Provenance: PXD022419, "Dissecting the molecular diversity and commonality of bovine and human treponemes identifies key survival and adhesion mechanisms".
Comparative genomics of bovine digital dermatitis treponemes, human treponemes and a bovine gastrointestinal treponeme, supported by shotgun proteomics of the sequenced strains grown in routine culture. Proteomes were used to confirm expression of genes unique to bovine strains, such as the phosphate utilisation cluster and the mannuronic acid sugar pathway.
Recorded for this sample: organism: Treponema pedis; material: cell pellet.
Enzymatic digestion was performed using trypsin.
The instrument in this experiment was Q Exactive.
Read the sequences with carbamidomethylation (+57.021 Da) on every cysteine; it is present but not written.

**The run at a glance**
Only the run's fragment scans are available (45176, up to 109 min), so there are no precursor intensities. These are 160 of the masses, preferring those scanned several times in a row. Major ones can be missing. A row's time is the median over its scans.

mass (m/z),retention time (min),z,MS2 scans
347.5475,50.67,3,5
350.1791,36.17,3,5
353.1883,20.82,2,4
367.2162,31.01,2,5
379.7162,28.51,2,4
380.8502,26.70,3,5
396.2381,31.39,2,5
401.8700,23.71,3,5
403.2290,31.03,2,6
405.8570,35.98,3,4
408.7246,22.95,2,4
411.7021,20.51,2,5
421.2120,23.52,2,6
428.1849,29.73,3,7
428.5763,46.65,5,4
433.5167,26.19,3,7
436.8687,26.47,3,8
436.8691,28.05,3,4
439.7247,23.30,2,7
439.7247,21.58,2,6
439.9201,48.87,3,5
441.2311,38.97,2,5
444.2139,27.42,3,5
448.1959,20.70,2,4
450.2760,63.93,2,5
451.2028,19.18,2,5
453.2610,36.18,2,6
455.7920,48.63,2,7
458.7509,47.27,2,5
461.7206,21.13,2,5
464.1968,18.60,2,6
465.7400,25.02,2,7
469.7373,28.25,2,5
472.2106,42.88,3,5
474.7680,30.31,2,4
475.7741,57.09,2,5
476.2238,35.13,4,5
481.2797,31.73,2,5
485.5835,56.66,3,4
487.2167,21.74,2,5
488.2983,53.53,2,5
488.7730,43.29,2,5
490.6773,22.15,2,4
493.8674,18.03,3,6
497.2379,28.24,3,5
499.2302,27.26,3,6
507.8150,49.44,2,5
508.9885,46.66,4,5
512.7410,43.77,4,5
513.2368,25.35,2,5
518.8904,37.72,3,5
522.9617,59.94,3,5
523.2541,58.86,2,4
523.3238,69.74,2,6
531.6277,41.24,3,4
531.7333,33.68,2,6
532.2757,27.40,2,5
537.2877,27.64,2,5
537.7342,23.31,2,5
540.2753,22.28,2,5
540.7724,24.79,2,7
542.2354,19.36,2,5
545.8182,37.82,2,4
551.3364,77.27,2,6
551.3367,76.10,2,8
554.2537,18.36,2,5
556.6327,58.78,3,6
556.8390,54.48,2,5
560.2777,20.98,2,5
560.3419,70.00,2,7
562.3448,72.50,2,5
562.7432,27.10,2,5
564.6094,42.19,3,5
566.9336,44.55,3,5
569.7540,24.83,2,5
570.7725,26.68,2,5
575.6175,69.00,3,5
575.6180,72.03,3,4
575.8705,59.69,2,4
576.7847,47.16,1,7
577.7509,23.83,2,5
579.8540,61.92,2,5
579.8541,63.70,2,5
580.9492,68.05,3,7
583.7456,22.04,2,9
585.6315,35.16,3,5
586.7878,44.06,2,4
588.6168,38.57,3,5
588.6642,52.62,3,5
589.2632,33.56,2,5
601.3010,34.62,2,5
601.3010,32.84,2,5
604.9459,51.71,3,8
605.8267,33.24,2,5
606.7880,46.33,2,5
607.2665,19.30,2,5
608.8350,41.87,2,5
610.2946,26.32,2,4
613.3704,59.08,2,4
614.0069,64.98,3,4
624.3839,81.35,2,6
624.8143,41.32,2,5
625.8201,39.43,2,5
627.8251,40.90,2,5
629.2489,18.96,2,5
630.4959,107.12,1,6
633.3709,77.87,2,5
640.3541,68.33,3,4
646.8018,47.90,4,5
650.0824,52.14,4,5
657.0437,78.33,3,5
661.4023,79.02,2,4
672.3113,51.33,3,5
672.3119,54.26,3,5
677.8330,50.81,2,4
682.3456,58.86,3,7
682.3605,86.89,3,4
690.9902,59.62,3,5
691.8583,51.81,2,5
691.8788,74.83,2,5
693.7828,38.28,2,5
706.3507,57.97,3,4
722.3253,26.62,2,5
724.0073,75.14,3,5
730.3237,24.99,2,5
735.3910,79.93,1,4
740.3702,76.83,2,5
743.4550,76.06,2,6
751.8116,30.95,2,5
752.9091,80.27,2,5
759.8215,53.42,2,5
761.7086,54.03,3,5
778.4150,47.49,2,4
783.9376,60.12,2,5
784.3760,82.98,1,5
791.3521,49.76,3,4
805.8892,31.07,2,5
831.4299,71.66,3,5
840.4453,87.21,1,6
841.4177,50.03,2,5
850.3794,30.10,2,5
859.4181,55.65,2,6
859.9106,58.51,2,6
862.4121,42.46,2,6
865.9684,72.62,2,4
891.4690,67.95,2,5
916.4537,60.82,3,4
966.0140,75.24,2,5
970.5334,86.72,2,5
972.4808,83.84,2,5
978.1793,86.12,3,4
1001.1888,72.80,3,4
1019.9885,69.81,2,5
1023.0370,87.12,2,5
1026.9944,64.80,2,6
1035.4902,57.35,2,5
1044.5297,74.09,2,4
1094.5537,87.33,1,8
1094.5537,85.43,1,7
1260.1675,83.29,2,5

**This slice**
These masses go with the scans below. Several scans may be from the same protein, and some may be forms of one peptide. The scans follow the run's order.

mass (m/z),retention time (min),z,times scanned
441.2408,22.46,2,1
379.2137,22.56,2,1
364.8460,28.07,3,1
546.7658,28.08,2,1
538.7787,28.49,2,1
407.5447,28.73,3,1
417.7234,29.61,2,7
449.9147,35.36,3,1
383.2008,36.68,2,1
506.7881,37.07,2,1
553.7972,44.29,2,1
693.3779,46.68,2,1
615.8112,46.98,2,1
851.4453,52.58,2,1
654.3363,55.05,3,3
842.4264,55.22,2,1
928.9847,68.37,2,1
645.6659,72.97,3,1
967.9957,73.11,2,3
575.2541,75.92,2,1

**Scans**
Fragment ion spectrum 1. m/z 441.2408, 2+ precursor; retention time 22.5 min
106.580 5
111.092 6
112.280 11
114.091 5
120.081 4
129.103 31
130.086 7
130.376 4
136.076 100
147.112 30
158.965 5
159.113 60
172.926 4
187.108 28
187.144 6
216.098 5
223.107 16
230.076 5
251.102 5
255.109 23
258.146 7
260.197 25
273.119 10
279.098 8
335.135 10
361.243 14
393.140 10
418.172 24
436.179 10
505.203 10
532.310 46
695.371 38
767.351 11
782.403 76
Fragment assignments: 129.103 [y1-H2O], 130.086 [y1-NH3], 136.076 [Y immonium], 147.112 [y1], 159.113 [a2], 187.108 [b2], 216.098 [int. NT], 223.107 [int. SY-CO], 251.102 [int. SY], 255.109 [int. GNT-H2O], 258.146 [y5-NH3²⁺], 260.197 [y2], 273.119 [int. GNT], 335.135 [int. YGN], 361.243 [y3], 436.179 [int. YGNT], 532.310 [y5], 695.371 [y6], 782.403 [y7]
Peptide matches:
* VSYGNTIK 0.99
From: ornithine decarboxylase (TPE_1508, S6A023, Treponema pedis)

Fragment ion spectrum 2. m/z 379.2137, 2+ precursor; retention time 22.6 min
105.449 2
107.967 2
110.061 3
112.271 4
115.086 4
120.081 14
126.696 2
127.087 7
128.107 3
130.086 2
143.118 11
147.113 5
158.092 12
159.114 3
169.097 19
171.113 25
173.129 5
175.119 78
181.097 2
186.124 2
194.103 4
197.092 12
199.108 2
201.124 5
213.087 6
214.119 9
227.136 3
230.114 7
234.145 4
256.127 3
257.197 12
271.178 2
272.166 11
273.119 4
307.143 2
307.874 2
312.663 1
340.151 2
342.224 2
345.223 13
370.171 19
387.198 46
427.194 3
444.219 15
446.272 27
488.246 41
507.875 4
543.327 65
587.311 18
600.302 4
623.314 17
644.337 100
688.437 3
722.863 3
Fragment assignments: 143.118 [a2], 158.092 [y1-NH3], 171.113 [b2], 173.129 [int. VT-CO], 175.119 [y1], 181.097 [int. TP-H2O], 199.108 [int. TP], 201.124 [int. VT], 213.087 [int. PD], 273.119 [y2-NH3], 370.171 [y3-NH3], 387.198 [y3], 488.246 [y4], 587.311 [y5], 644.337 [y6]
Peptide matches:
* LGVTPDR 0.98
From: ornithine decarboxylase (TPE_1508, S6A023, Treponema pedis)

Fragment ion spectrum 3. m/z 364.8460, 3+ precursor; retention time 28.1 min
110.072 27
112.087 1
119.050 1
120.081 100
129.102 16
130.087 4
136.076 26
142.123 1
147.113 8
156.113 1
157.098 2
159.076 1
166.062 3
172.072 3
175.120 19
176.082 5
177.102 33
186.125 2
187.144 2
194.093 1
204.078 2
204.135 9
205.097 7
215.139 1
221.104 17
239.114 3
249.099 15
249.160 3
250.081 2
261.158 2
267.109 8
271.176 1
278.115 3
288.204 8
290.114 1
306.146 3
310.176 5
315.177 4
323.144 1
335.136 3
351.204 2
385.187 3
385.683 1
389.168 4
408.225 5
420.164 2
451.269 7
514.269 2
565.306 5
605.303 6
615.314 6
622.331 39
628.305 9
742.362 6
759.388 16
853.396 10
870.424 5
Fragment assignments: 110.072 [H immonium], 112.087 [R-NH3 immonium], 120.081 [F immonium], 136.076 [Y immonium], 172.072 [int. GN], 175.120 [y1], 177.102 [a2], 205.097 [b2], 239.114 [int. EH-CO], 249.099 [int. EH-H2O], 267.109 [int. EH], 271.176 [y2-NH3], 278.115 [int. NY], 288.204 [y2], 306.146 [a3], 335.136 [int. GNY], 451.269 [y3], 565.306 [y4], 605.303 [y5-NH3], 622.331 [y5], 742.362 [y6-NH3], 759.388 [y6], 870.424 [y7-H2O]
Peptide matches:
* GFEHGNYIR 0.99
From: Aminotransferase (TPE_1960, S6A8U4, Treponema pedis)

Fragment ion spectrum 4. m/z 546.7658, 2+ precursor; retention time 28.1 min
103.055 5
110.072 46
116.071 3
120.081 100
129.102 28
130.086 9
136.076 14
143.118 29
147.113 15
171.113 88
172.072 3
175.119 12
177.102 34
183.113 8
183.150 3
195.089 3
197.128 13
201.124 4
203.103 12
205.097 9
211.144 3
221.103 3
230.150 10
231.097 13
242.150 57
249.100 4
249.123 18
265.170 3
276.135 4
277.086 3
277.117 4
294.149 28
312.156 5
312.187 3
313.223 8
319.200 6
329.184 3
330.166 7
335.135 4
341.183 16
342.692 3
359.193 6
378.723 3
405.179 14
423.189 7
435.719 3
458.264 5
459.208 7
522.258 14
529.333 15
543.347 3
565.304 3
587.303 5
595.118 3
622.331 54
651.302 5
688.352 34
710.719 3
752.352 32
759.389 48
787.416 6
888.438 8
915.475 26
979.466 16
Same neutral mass as scan 3, in a different charge state and at about the same time. The peaks in common include scan 3's b2, y1, y4, y5 and y6.
Fragment assignments: 110.072 [H immonium], 120.081 [F immonium], 136.076 [Y immonium], 175.119 [y1], 177.102 [a2], 205.097 [b2], 335.135 [int. GNY], 435.719 [y7-H2O²⁺], 565.304 [y4], 622.331 [y5], 759.389 [y6], 888.438 [y7]
Peptide matches:
* GFEHGNYIR 0.98
From: Aminotransferase (TPE_1960, S6A8U4, Treponema pedis)

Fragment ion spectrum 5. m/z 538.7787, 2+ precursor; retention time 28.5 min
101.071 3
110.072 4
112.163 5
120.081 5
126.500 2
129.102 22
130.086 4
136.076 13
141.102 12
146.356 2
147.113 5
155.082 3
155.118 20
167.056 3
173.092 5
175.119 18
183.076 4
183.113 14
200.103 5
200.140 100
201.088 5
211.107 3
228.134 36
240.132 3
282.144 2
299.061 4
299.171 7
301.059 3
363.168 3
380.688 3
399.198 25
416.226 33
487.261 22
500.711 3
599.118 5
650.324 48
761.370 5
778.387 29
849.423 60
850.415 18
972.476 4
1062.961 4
Fragment assignments: 101.071 [Q immonium], 136.076 [Y immonium], 155.082 [int. PG], 175.119 [y1], 200.103 [int. AQ], 200.140 [a2], 211.107 [b2-NH3], 228.134 [b2], 282.144 [b3-NH3], 299.171 [b3], 363.168 [int. AQY], 380.688 [y7-H2O²⁺], 399.198 [y4-NH3], 416.226 [y4], 487.261 [y5], 650.324 [y6], 778.387 [y7], 849.423 [y8]
Peptide matches:
* NIAQYAPGSR 0.99
From: ornithine decarboxylase (TPE_1508, S6A023, Treponema pedis)

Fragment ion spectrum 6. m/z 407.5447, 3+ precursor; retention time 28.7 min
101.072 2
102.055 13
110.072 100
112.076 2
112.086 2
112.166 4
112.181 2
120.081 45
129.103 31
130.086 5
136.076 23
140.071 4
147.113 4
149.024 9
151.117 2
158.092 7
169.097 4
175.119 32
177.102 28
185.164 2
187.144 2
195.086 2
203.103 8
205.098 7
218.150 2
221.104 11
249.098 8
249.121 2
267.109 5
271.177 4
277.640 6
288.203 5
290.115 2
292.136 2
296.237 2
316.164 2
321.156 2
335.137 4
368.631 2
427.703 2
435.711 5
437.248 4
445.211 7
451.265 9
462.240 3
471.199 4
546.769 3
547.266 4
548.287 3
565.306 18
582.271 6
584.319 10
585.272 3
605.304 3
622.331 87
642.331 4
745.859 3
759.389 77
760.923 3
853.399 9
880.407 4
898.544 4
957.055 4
Compared with scan 4, the neutral mass is about 128.10 Da heavier. The peaks in common include that scan's y1, y4, y5 and y6.
Fragment assignments: 102.055 [E immonium], 110.072 [H immonium], 112.086 [R-NH3 immonium], 120.081 [F immonium], 136.076 [Y immonium], 158.092 [y1-NH3], 169.097 [b2-NH3], 175.119 [y1], 177.102 [int. GF-CO], 195.086 [int. HG], 205.098 [int. GF], 249.098 [int. EH-H2O], 267.109 [int. EH], 271.177 [y2-NH3], 288.203 [y2], 316.164 [b3-NH3], 335.137 [int. GNY], 435.711 [y7-H2O²⁺], 445.211 [b4-NH3], 451.265 [y3], 471.199 [int. GFEH], 546.769 [y9²⁺], 548.287 [y4-NH3], 565.306 [y4], 582.271 [b5-NH3], 605.304 [y5-NH3], 622.331 [y5], 759.389 [y6]
Peptide matches:
* KGFEHGNYIR 0.99
From: Aminotransferase (TPE_1960, S6A8U4, Treponema pedis)

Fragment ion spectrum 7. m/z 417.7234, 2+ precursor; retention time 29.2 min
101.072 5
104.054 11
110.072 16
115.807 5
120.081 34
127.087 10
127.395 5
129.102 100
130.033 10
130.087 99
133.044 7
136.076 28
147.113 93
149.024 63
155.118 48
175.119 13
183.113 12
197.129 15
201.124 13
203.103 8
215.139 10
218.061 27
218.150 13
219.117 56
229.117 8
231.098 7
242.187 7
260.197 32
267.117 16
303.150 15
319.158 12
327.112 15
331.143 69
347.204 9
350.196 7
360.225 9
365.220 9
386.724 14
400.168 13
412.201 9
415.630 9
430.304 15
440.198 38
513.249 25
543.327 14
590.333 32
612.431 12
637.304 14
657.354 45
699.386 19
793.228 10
Fragment assignments: nothing assigned
Peptide matches: no confident match

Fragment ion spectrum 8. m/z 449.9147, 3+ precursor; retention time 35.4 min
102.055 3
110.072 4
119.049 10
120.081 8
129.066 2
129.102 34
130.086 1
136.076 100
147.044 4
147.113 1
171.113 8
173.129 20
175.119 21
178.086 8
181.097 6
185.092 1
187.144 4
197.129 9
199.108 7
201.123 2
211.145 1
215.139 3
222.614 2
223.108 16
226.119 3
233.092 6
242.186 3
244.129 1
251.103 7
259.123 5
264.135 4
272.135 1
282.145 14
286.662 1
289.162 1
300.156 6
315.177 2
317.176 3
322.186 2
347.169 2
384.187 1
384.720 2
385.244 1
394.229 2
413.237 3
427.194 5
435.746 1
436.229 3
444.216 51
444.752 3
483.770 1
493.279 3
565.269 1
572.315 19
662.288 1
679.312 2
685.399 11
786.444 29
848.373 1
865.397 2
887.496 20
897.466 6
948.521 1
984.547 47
Fragment assignments: 136.076 [Y immonium], 171.113 [int. PT-CO], 173.129 [int. SL-CO], 175.119 [y1], 181.097 [int. PT-H2O], 187.144 [int. TL-CO], 197.129 [int. TL-H2O], 199.108 [int. PT], 201.123 [int. SL], 211.145 [int. LP], 215.139 [int. TL], 222.614 [y4²⁺], 223.108 [a2], 233.092 [b2-H2O], 242.186 [int. LK], 251.103 [b2], 272.135 [y2-H2O], 282.145 [int. PTT-H2O], 286.662 [y5²⁺], 300.156 [int. PTT], 347.169 [y3], 384.720 [y7-H2O²⁺], 413.237 [int. LPTT], 427.194 [y4-NH3], 444.216 [y4], 483.770 [y9-H2O²⁺], 572.315 [y5], 685.399 [y6], 786.444 [y7], 887.496 [y8], 984.547 [y9]
Peptide matches:
* YSLPTTLKPGDR 0.99
From: ornithine decarboxylase (TPE_1508, S6A023, Treponema pedis)

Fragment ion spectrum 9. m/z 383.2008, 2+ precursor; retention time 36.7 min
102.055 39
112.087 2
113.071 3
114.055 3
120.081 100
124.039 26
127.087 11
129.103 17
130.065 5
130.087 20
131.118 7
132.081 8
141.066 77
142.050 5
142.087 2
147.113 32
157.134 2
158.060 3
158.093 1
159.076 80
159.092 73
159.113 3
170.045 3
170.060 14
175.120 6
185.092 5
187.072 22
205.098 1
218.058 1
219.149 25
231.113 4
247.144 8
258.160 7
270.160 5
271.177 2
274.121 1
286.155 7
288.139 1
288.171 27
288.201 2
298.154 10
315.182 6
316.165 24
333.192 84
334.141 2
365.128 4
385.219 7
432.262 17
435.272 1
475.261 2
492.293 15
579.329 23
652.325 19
Fragment assignments: nothing assigned
Peptide matches: no reliable match

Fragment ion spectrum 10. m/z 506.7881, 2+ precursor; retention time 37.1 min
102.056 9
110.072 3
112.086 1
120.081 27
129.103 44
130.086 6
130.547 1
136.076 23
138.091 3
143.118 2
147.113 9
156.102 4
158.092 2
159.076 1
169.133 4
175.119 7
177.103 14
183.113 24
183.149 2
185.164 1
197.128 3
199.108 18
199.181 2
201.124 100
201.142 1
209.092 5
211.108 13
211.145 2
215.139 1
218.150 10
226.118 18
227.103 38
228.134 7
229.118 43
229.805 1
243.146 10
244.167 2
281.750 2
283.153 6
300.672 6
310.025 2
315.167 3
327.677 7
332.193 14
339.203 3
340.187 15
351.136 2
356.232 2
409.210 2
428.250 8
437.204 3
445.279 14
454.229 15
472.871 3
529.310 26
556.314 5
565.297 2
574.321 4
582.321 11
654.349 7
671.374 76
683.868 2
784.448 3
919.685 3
Fragment assignments: 102.056 [a1], 183.149 [int. LP-CO], 199.108 [int. PE-CO], 201.124 [a2], 209.092 [int. PE-H2O], 211.108 [b2-H2O], 211.145 [int. LP], 218.150 [y2], 227.103 [int. PE], 228.134 [int. LN], 229.118 [b2], 243.146 [int. NK], 315.167 [y3-NH3], 327.677 [y6-NH3²⁺], 332.193 [y3], 340.187 [int. LPE], 356.232 [int. LNK], 428.250 [y4-NH3], 445.279 [y4], 454.229 [int. PELN], 556.314 [y5-H2O], 574.321 [y5], 654.349 [y6-NH3], 671.374 [y6]
Peptide matches:
* EVLPELNKA 0.99
From: Aminotransferase (TPE_1960, S6A8U4, Treponema pedis)

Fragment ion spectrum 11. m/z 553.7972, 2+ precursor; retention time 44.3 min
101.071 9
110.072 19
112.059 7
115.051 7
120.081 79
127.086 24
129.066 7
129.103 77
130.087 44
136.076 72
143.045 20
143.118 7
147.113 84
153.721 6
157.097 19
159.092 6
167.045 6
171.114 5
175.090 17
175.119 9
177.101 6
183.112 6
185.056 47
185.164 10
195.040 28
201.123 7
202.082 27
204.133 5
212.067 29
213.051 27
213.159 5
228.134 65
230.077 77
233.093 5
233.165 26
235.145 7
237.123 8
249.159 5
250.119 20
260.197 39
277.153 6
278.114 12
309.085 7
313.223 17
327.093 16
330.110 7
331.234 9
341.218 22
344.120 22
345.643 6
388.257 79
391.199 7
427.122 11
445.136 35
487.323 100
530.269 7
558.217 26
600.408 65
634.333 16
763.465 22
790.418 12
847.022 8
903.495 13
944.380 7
Fragment assignments: 101.071 [int. GA-CO], 129.066 [int. GA], 129.103 [y1-H2O], 130.087 [y1-NH3], 136.076 [Y immonium], 147.113 [y1], 157.097 [int. VG], 185.164 [int. IV-CO], 202.082 [a2], 212.067 [b2-H2O], 213.051 [b2-NH3], 213.159 [int. IV], 228.134 [int. VGA], 230.077 [b2], 249.159 [int. YI-CO], 250.119 [int. NY-CO], 260.197 [y2], 277.153 [int. YI], 278.114 [int. NY], 313.223 [y3-H2O], 327.093 [b3-NH3], 331.234 [y3], 341.218 [int. IVGA], 344.120 [b3], 388.257 [y4], 391.199 [int. NYI], 487.323 [y5], 600.408 [y6], 763.465 [y7]
Peptide matches:
* DNNYIVGALK 0.99
From: Aminotransferase (TPE_1960, S6A8U4, Treponema pedis)

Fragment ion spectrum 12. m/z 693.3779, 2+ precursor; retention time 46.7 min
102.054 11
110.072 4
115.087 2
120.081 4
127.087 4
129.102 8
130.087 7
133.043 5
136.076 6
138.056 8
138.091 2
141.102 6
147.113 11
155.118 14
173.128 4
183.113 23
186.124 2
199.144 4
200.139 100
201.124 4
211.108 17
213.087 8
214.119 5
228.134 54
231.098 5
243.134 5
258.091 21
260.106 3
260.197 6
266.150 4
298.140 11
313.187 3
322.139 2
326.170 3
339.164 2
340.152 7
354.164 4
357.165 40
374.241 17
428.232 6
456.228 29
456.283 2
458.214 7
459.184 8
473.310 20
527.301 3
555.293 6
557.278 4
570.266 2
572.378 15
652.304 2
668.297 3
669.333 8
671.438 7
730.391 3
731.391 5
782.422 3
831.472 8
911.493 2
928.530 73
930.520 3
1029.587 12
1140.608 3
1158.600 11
Fragment assignments: 102.054 [E immonium], 129.102 [y1-H2O], 130.087 [y1-NH3], 133.043 [C(cam) immonium], 147.113 [y1], 186.124 [int. VN-CO], 199.144 [int. VV], 200.139 [a2], 211.108 [b2-NH3], 213.087 [int. ET-H2O], 214.119 [int. VN], 228.134 [b2], 231.098 [int. ET], 243.134 [int. LE], 258.091 [int. PC], 260.106 [int. CV], 260.197 [y2], 313.187 [int. VVN], 339.164 [b3-H2O], 340.152 [b3-NH3], 374.241 [y3], 456.228 [int. PCVV], 456.283 [y4-NH3], 473.310 [y4], 555.293 [int. PCVVV], 572.378 [y5], 671.438 [y6], 831.472 [y7], 911.493 [y8-NH3], 928.530 [y8], 1029.587 [y9], 1140.608 [y10-H2O]
Peptide matches:
* NLETPCVVVNLK 0.99
From: ornithine decarboxylase (TPE_1508, S6A023, Treponema pedis)

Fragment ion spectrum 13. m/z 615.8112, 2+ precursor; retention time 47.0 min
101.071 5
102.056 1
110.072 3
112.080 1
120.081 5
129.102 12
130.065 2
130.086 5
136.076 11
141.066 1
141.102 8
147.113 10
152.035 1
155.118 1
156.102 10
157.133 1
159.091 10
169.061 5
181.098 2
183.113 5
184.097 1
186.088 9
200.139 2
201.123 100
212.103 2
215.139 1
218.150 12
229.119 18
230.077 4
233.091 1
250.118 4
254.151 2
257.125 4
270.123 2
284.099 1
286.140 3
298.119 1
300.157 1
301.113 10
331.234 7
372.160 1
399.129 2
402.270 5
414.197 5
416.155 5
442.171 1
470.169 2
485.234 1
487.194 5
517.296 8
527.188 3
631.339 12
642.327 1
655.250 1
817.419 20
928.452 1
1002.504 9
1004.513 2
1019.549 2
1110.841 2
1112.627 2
Fragment assignments: 101.071 [Q immonium], 129.102 [y1-H2O], 130.086 [y1-NH3], 147.113 [y1], 159.091 [W immonium], 186.088 [int. GQ], 200.139 [y2-H2O], 201.123 [a2], 218.150 [y2], 229.119 [b2], 230.077 [int. ND], 286.140 [b3], 300.157 [int. DAL], 301.113 [int. NDA], 331.234 [y3], 402.270 [y4], 414.197 [b4], 416.155 [int. WND], 487.194 [int. WNDA], 517.296 [y5], 631.339 [y6], 817.419 [y7], 928.452 [y8-NH3], 1002.504 [y9]
Peptide matches:
* DIGQWNDALAK 0.95
From: ornithine decarboxylase (TPE_1508, S6A023, Treponema pedis)

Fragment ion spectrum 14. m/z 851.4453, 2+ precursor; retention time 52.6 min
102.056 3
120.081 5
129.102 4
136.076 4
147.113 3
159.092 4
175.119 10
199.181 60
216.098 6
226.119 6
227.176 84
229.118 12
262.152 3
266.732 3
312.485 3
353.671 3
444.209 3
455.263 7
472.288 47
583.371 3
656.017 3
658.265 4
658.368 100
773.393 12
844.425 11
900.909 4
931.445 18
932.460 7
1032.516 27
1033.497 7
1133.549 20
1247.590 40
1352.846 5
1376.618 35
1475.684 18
Fragment assignments: 102.056 [E immonium], 159.092 [W immonium], 175.119 [y1], 199.181 [a2], 216.098 [int. NT], 227.176 [b2], 229.118 [int. VE], 262.152 [y2], 444.209 [int. VENT], 455.263 [y4-NH3], 472.288 [y4], 658.368 [y5], 773.393 [y6], 844.425 [y7], 931.445 [y8], 1032.516 [y9], 1133.549 [y10], 1247.590 [y11], 1376.618 [y12], 1475.684 [y13]
Peptide matches:
* ILVENTTSADWPLSR 0.99
From: ornithine decarboxylase (TPE_1508, S6A023, Treponema pedis)

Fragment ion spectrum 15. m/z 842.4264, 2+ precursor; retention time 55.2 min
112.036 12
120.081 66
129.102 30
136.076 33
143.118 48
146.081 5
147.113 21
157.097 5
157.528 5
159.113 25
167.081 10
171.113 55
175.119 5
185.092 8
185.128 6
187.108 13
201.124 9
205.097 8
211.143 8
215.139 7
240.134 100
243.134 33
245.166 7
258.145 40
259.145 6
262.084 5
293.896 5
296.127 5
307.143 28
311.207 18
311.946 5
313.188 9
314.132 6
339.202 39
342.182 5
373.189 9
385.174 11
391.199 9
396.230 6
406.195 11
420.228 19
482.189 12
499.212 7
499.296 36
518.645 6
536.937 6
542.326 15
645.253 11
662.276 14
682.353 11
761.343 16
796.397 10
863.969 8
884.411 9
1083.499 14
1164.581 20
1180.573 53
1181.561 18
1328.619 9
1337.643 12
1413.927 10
Fragment assignments: 120.081 [F immonium], 129.102 [y1-H2O], 136.076 [Y immonium], 143.118 [a2], 147.113 [y1], 157.097 [int. PS-CO], 159.113 [int. SV-CO], 167.081 [int. PS-H2O], 171.113 [b2], 185.092 [int. PS], 187.108 [int. SV], 201.124 [int. IS], 240.134 [b3-H2O], 258.145 [b3], 307.143 [y2], 314.132 [int. PSE], 339.202 [b4-H2O], 373.189 [int. VLC], 385.174 [int. PSEA], 420.228 [y3], 499.212 [int. PSEAN], 662.276 [int. PSEANY], 682.353 [y5], 796.397 [y6], 1083.499 [y9], 1180.573 [y10]
Peptide matches:
* GISVFPSEANYVLCK 0.99
From: Aminotransferase (TPE_1960, S6A8U4, Treponema pedis)

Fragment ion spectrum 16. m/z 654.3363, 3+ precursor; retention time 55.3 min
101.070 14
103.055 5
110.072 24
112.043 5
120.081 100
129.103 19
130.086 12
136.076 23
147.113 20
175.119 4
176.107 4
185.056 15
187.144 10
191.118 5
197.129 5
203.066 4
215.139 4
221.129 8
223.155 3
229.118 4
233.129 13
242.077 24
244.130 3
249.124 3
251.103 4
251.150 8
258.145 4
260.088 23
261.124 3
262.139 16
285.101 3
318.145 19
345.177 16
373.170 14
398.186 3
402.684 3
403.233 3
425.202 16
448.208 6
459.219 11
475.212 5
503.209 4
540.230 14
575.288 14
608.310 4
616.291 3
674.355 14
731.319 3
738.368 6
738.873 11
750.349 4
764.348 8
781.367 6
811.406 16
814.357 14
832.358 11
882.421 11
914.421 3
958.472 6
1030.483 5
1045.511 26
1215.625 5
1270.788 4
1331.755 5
Fragment assignments: 101.070 [Q immonium], 110.072 [H immonium], 120.081 [F immonium], 136.076 [Y immonium], 175.119 [y1], 185.056 [b2-H2O], 203.066 [b2], 233.129 [int. PY-CO], 242.077 [b3-H2O], 244.130 [int. VGS], 258.145 [int. SGL], 260.088 [b3], 261.124 [int. PY], 318.145 [int. PYG], 345.177 [a4], 373.170 [b4], 575.288 [y5], 608.310 [y11²⁺], 674.355 [y6], 738.368 [y13²⁺], 811.406 [y7], 958.472 [y8], 1045.511 [y9], 1215.625 [y11]
Peptide matches:
* DSGLIPYGISFHVGSQQR 0.99
From: ornithine decarboxylase (TPE_1508, S6A023, Treponema pedis)
Further peaks fit a co-eluting peptide: AFM(ox)HLDTVFTQIDYDK (3+, m/z 653.98): 147.113 [y1], 262.139 [y2], 425.202 [y3], 503.209 [b4], 540.230 [y4], 616.291 [b5], 731.319 [b6], 781.367 [y6], 832.358 [b7], 882.421 [y7]

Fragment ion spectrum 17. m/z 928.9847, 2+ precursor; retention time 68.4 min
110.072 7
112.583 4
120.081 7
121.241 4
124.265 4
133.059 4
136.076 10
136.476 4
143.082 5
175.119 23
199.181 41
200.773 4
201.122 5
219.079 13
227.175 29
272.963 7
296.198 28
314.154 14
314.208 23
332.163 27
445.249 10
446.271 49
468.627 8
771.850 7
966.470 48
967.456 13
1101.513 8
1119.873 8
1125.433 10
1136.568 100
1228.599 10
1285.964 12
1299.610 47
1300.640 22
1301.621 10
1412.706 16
Fragment assignments: 120.081 [F immonium], 136.076 [Y immonium], 175.119 [y1], 199.181 [a2], 201.122 [int. IS], 219.079 [int. SM], 227.175 [b2], 296.198 [b3-H2O], 314.154 [int. ISM-H2O], 314.208 [b3], 332.163 [int. ISM], 445.249 [b4], 446.271 [y4], 966.470 [y9], 1136.568 [y11], 1412.706 [y13]
Peptide matches:
* IISMLYGLGSNFDIASR 0.99
From: ornithine decarboxylase (TPE_1508, S6A023, Treponema pedis)

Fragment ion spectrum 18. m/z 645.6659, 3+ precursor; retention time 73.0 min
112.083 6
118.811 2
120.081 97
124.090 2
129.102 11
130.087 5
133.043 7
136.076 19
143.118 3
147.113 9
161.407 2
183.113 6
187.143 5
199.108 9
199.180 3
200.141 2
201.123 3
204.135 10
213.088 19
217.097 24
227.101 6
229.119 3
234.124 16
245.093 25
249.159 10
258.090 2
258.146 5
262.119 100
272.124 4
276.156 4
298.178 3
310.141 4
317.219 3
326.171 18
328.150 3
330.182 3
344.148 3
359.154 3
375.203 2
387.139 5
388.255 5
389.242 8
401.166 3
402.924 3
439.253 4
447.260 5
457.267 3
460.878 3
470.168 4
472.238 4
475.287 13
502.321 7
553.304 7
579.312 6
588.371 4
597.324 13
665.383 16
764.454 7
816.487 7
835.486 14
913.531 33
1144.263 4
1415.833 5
Fragment assignments: 129.102 [y1-H2O], 130.087 [y1-NH3], 133.043 [C(cam) immonium], 136.076 [Y immonium], 147.113 [y1], 201.123 [a2], 229.119 [b2], 258.146 [y2-H2O], 276.156 [y2], 344.148 [b3], 389.242 [y3], 401.166 [b4], 502.321 [y4], 665.383 [y5], 764.454 [y6], 835.486 [y7]
Peptide matches:
* LDDGVCPETLAVYLLEK 0.99
From: Aminotransferase (TPE_1960, S6A8U4, Treponema pedis)

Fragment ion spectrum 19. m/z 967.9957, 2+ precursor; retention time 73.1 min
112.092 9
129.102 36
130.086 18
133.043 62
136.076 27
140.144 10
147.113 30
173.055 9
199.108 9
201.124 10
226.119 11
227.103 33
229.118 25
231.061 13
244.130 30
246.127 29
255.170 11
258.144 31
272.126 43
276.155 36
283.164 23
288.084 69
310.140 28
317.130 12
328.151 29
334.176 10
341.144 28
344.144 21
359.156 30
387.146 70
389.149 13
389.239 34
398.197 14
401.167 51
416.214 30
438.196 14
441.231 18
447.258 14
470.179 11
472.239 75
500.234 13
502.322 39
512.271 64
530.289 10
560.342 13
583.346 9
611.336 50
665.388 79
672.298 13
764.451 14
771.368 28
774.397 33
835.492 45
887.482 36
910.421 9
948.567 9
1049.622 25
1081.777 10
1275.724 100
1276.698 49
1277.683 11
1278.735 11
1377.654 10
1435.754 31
Same neutral mass as scan 18, at another charge and at about the same time. Recurring here: that scan's b4, y1, y2, y3, y4, y5, y6 and y7.
Fragment assignments: 129.102 [y1-H2O], 130.086 [y1-NH3], 133.043 [C(cam) immonium], 136.076 [Y immonium], 147.113 [y1], 201.124 [a2], 229.118 [b2], 258.144 [y2-H2O], 272.126 [int. DGV], 276.155 [y2], 288.084 [int. DDG], 310.140 [int. PET-H2O], 317.130 [int. GVC], 328.151 [int. PET], 334.176 [int. AVY], 344.144 [b3], 389.239 [y3], 401.167 [b4], 441.231 [int. PETL], 447.258 [int. LAVY], 472.239 [a5], 500.234 [b5], 502.322 [y4], 512.271 [int. PETLA], 611.336 [int. PETLAV], 665.388 [y5], 764.451 [y6], 835.492 [y7], 948.567 [y8], 1049.622 [y9], 1275.724 [y11], 1435.754 [y12]
Peptide matches:
* LDDGVCPETLAVYLLEK 0.99
From: Aminotransferase (TPE_1960, S6A8U4, Treponema pedis)

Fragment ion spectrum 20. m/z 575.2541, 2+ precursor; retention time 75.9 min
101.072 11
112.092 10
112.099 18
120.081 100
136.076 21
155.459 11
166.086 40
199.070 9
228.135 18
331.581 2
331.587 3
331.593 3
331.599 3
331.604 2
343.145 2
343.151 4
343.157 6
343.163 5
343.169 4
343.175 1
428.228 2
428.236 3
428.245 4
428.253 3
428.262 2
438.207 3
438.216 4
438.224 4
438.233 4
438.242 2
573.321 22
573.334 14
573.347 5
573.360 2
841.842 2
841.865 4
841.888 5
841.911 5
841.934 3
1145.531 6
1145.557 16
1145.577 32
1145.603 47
Fragment assignments: 120.081 [F immonium], 228.135 [b2], 343.163 [b3]
Peptide matches:
* INDHDM(ox)NFK 0.75
* something else 0.25
From: Translation initiation factor IF-3 (infC, A0A0B7H244, Treponema phagedenis), if the peptide is right

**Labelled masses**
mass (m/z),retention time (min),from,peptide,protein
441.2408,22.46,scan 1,VSYGNTIK,ornithine decarboxylase (S6A023)
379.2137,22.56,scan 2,LGVTPDR,ornithine decarboxylase (S6A023)
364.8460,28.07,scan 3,GFEHGNYIR,Aminotransferase (S6A8U4)
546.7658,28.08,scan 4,GFEHGNYIR,Aminotransferase (S6A8U4)
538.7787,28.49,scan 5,NIAQYAPGSR,ornithine decarboxylase (S6A023)
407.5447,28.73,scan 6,KGFEHGNYIR,Aminotransferase (S6A8U4)
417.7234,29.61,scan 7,unassigned,-
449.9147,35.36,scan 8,YSLPTTLKPGDR,ornithine decarboxylase (S6A023)
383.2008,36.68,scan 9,unassigned,-
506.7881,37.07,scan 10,EVLPELNKA,Aminotransferase (S6A8U4)
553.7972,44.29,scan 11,DNNYIVGALK,Aminotransferase (S6A8U4)
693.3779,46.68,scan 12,NLETPCVVVNLK,ornithine decarboxylase (S6A023)
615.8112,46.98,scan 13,DIGQWNDALAK,ornithine decarboxylase (S6A023)
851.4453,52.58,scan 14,ILVENTTSADWPLSR,ornithine decarboxylase (S6A023)
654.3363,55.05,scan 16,DSGLIPYGISFHVGSQQR,ornithine decarboxylase (S6A023)
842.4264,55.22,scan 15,GISVFPSEANYVLCK,Aminotransferase (S6A8U4)
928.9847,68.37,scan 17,IISMLYGLGSNFDIASR,ornithine decarboxylase (S6A023)
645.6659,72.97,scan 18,LDDGVCPETLAVYLLEK,Aminotransferase (S6A8U4)
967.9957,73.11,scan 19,LDDGVCPETLAVYLLEK,Aminotransferase (S6A8U4)
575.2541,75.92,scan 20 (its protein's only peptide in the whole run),INDHDM(ox)NFK (uncertain),"infC, if the peptide is right (rests on one peptide)"

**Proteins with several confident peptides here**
- Scans 1, 2, 5, 8, 12, 13, 14, 16 and 17: 9 peptides of ornithine decarboxylase (TPE_1508, S6A023, Treponema pedis). These scans cover residues 21-32, 62-78, 87-101, 127-136, 141-155, 173-201 and 348-359 of its 389 residues.
- Scans 3, 4, 6, 10, 11, 15, 18 and 19: 6 peptides of Aminotransferase (TPE_1960, S6A8U4, Treponema pedis). These scans cover residues 555-586, 598-607 and 615-633 of its 633 residues.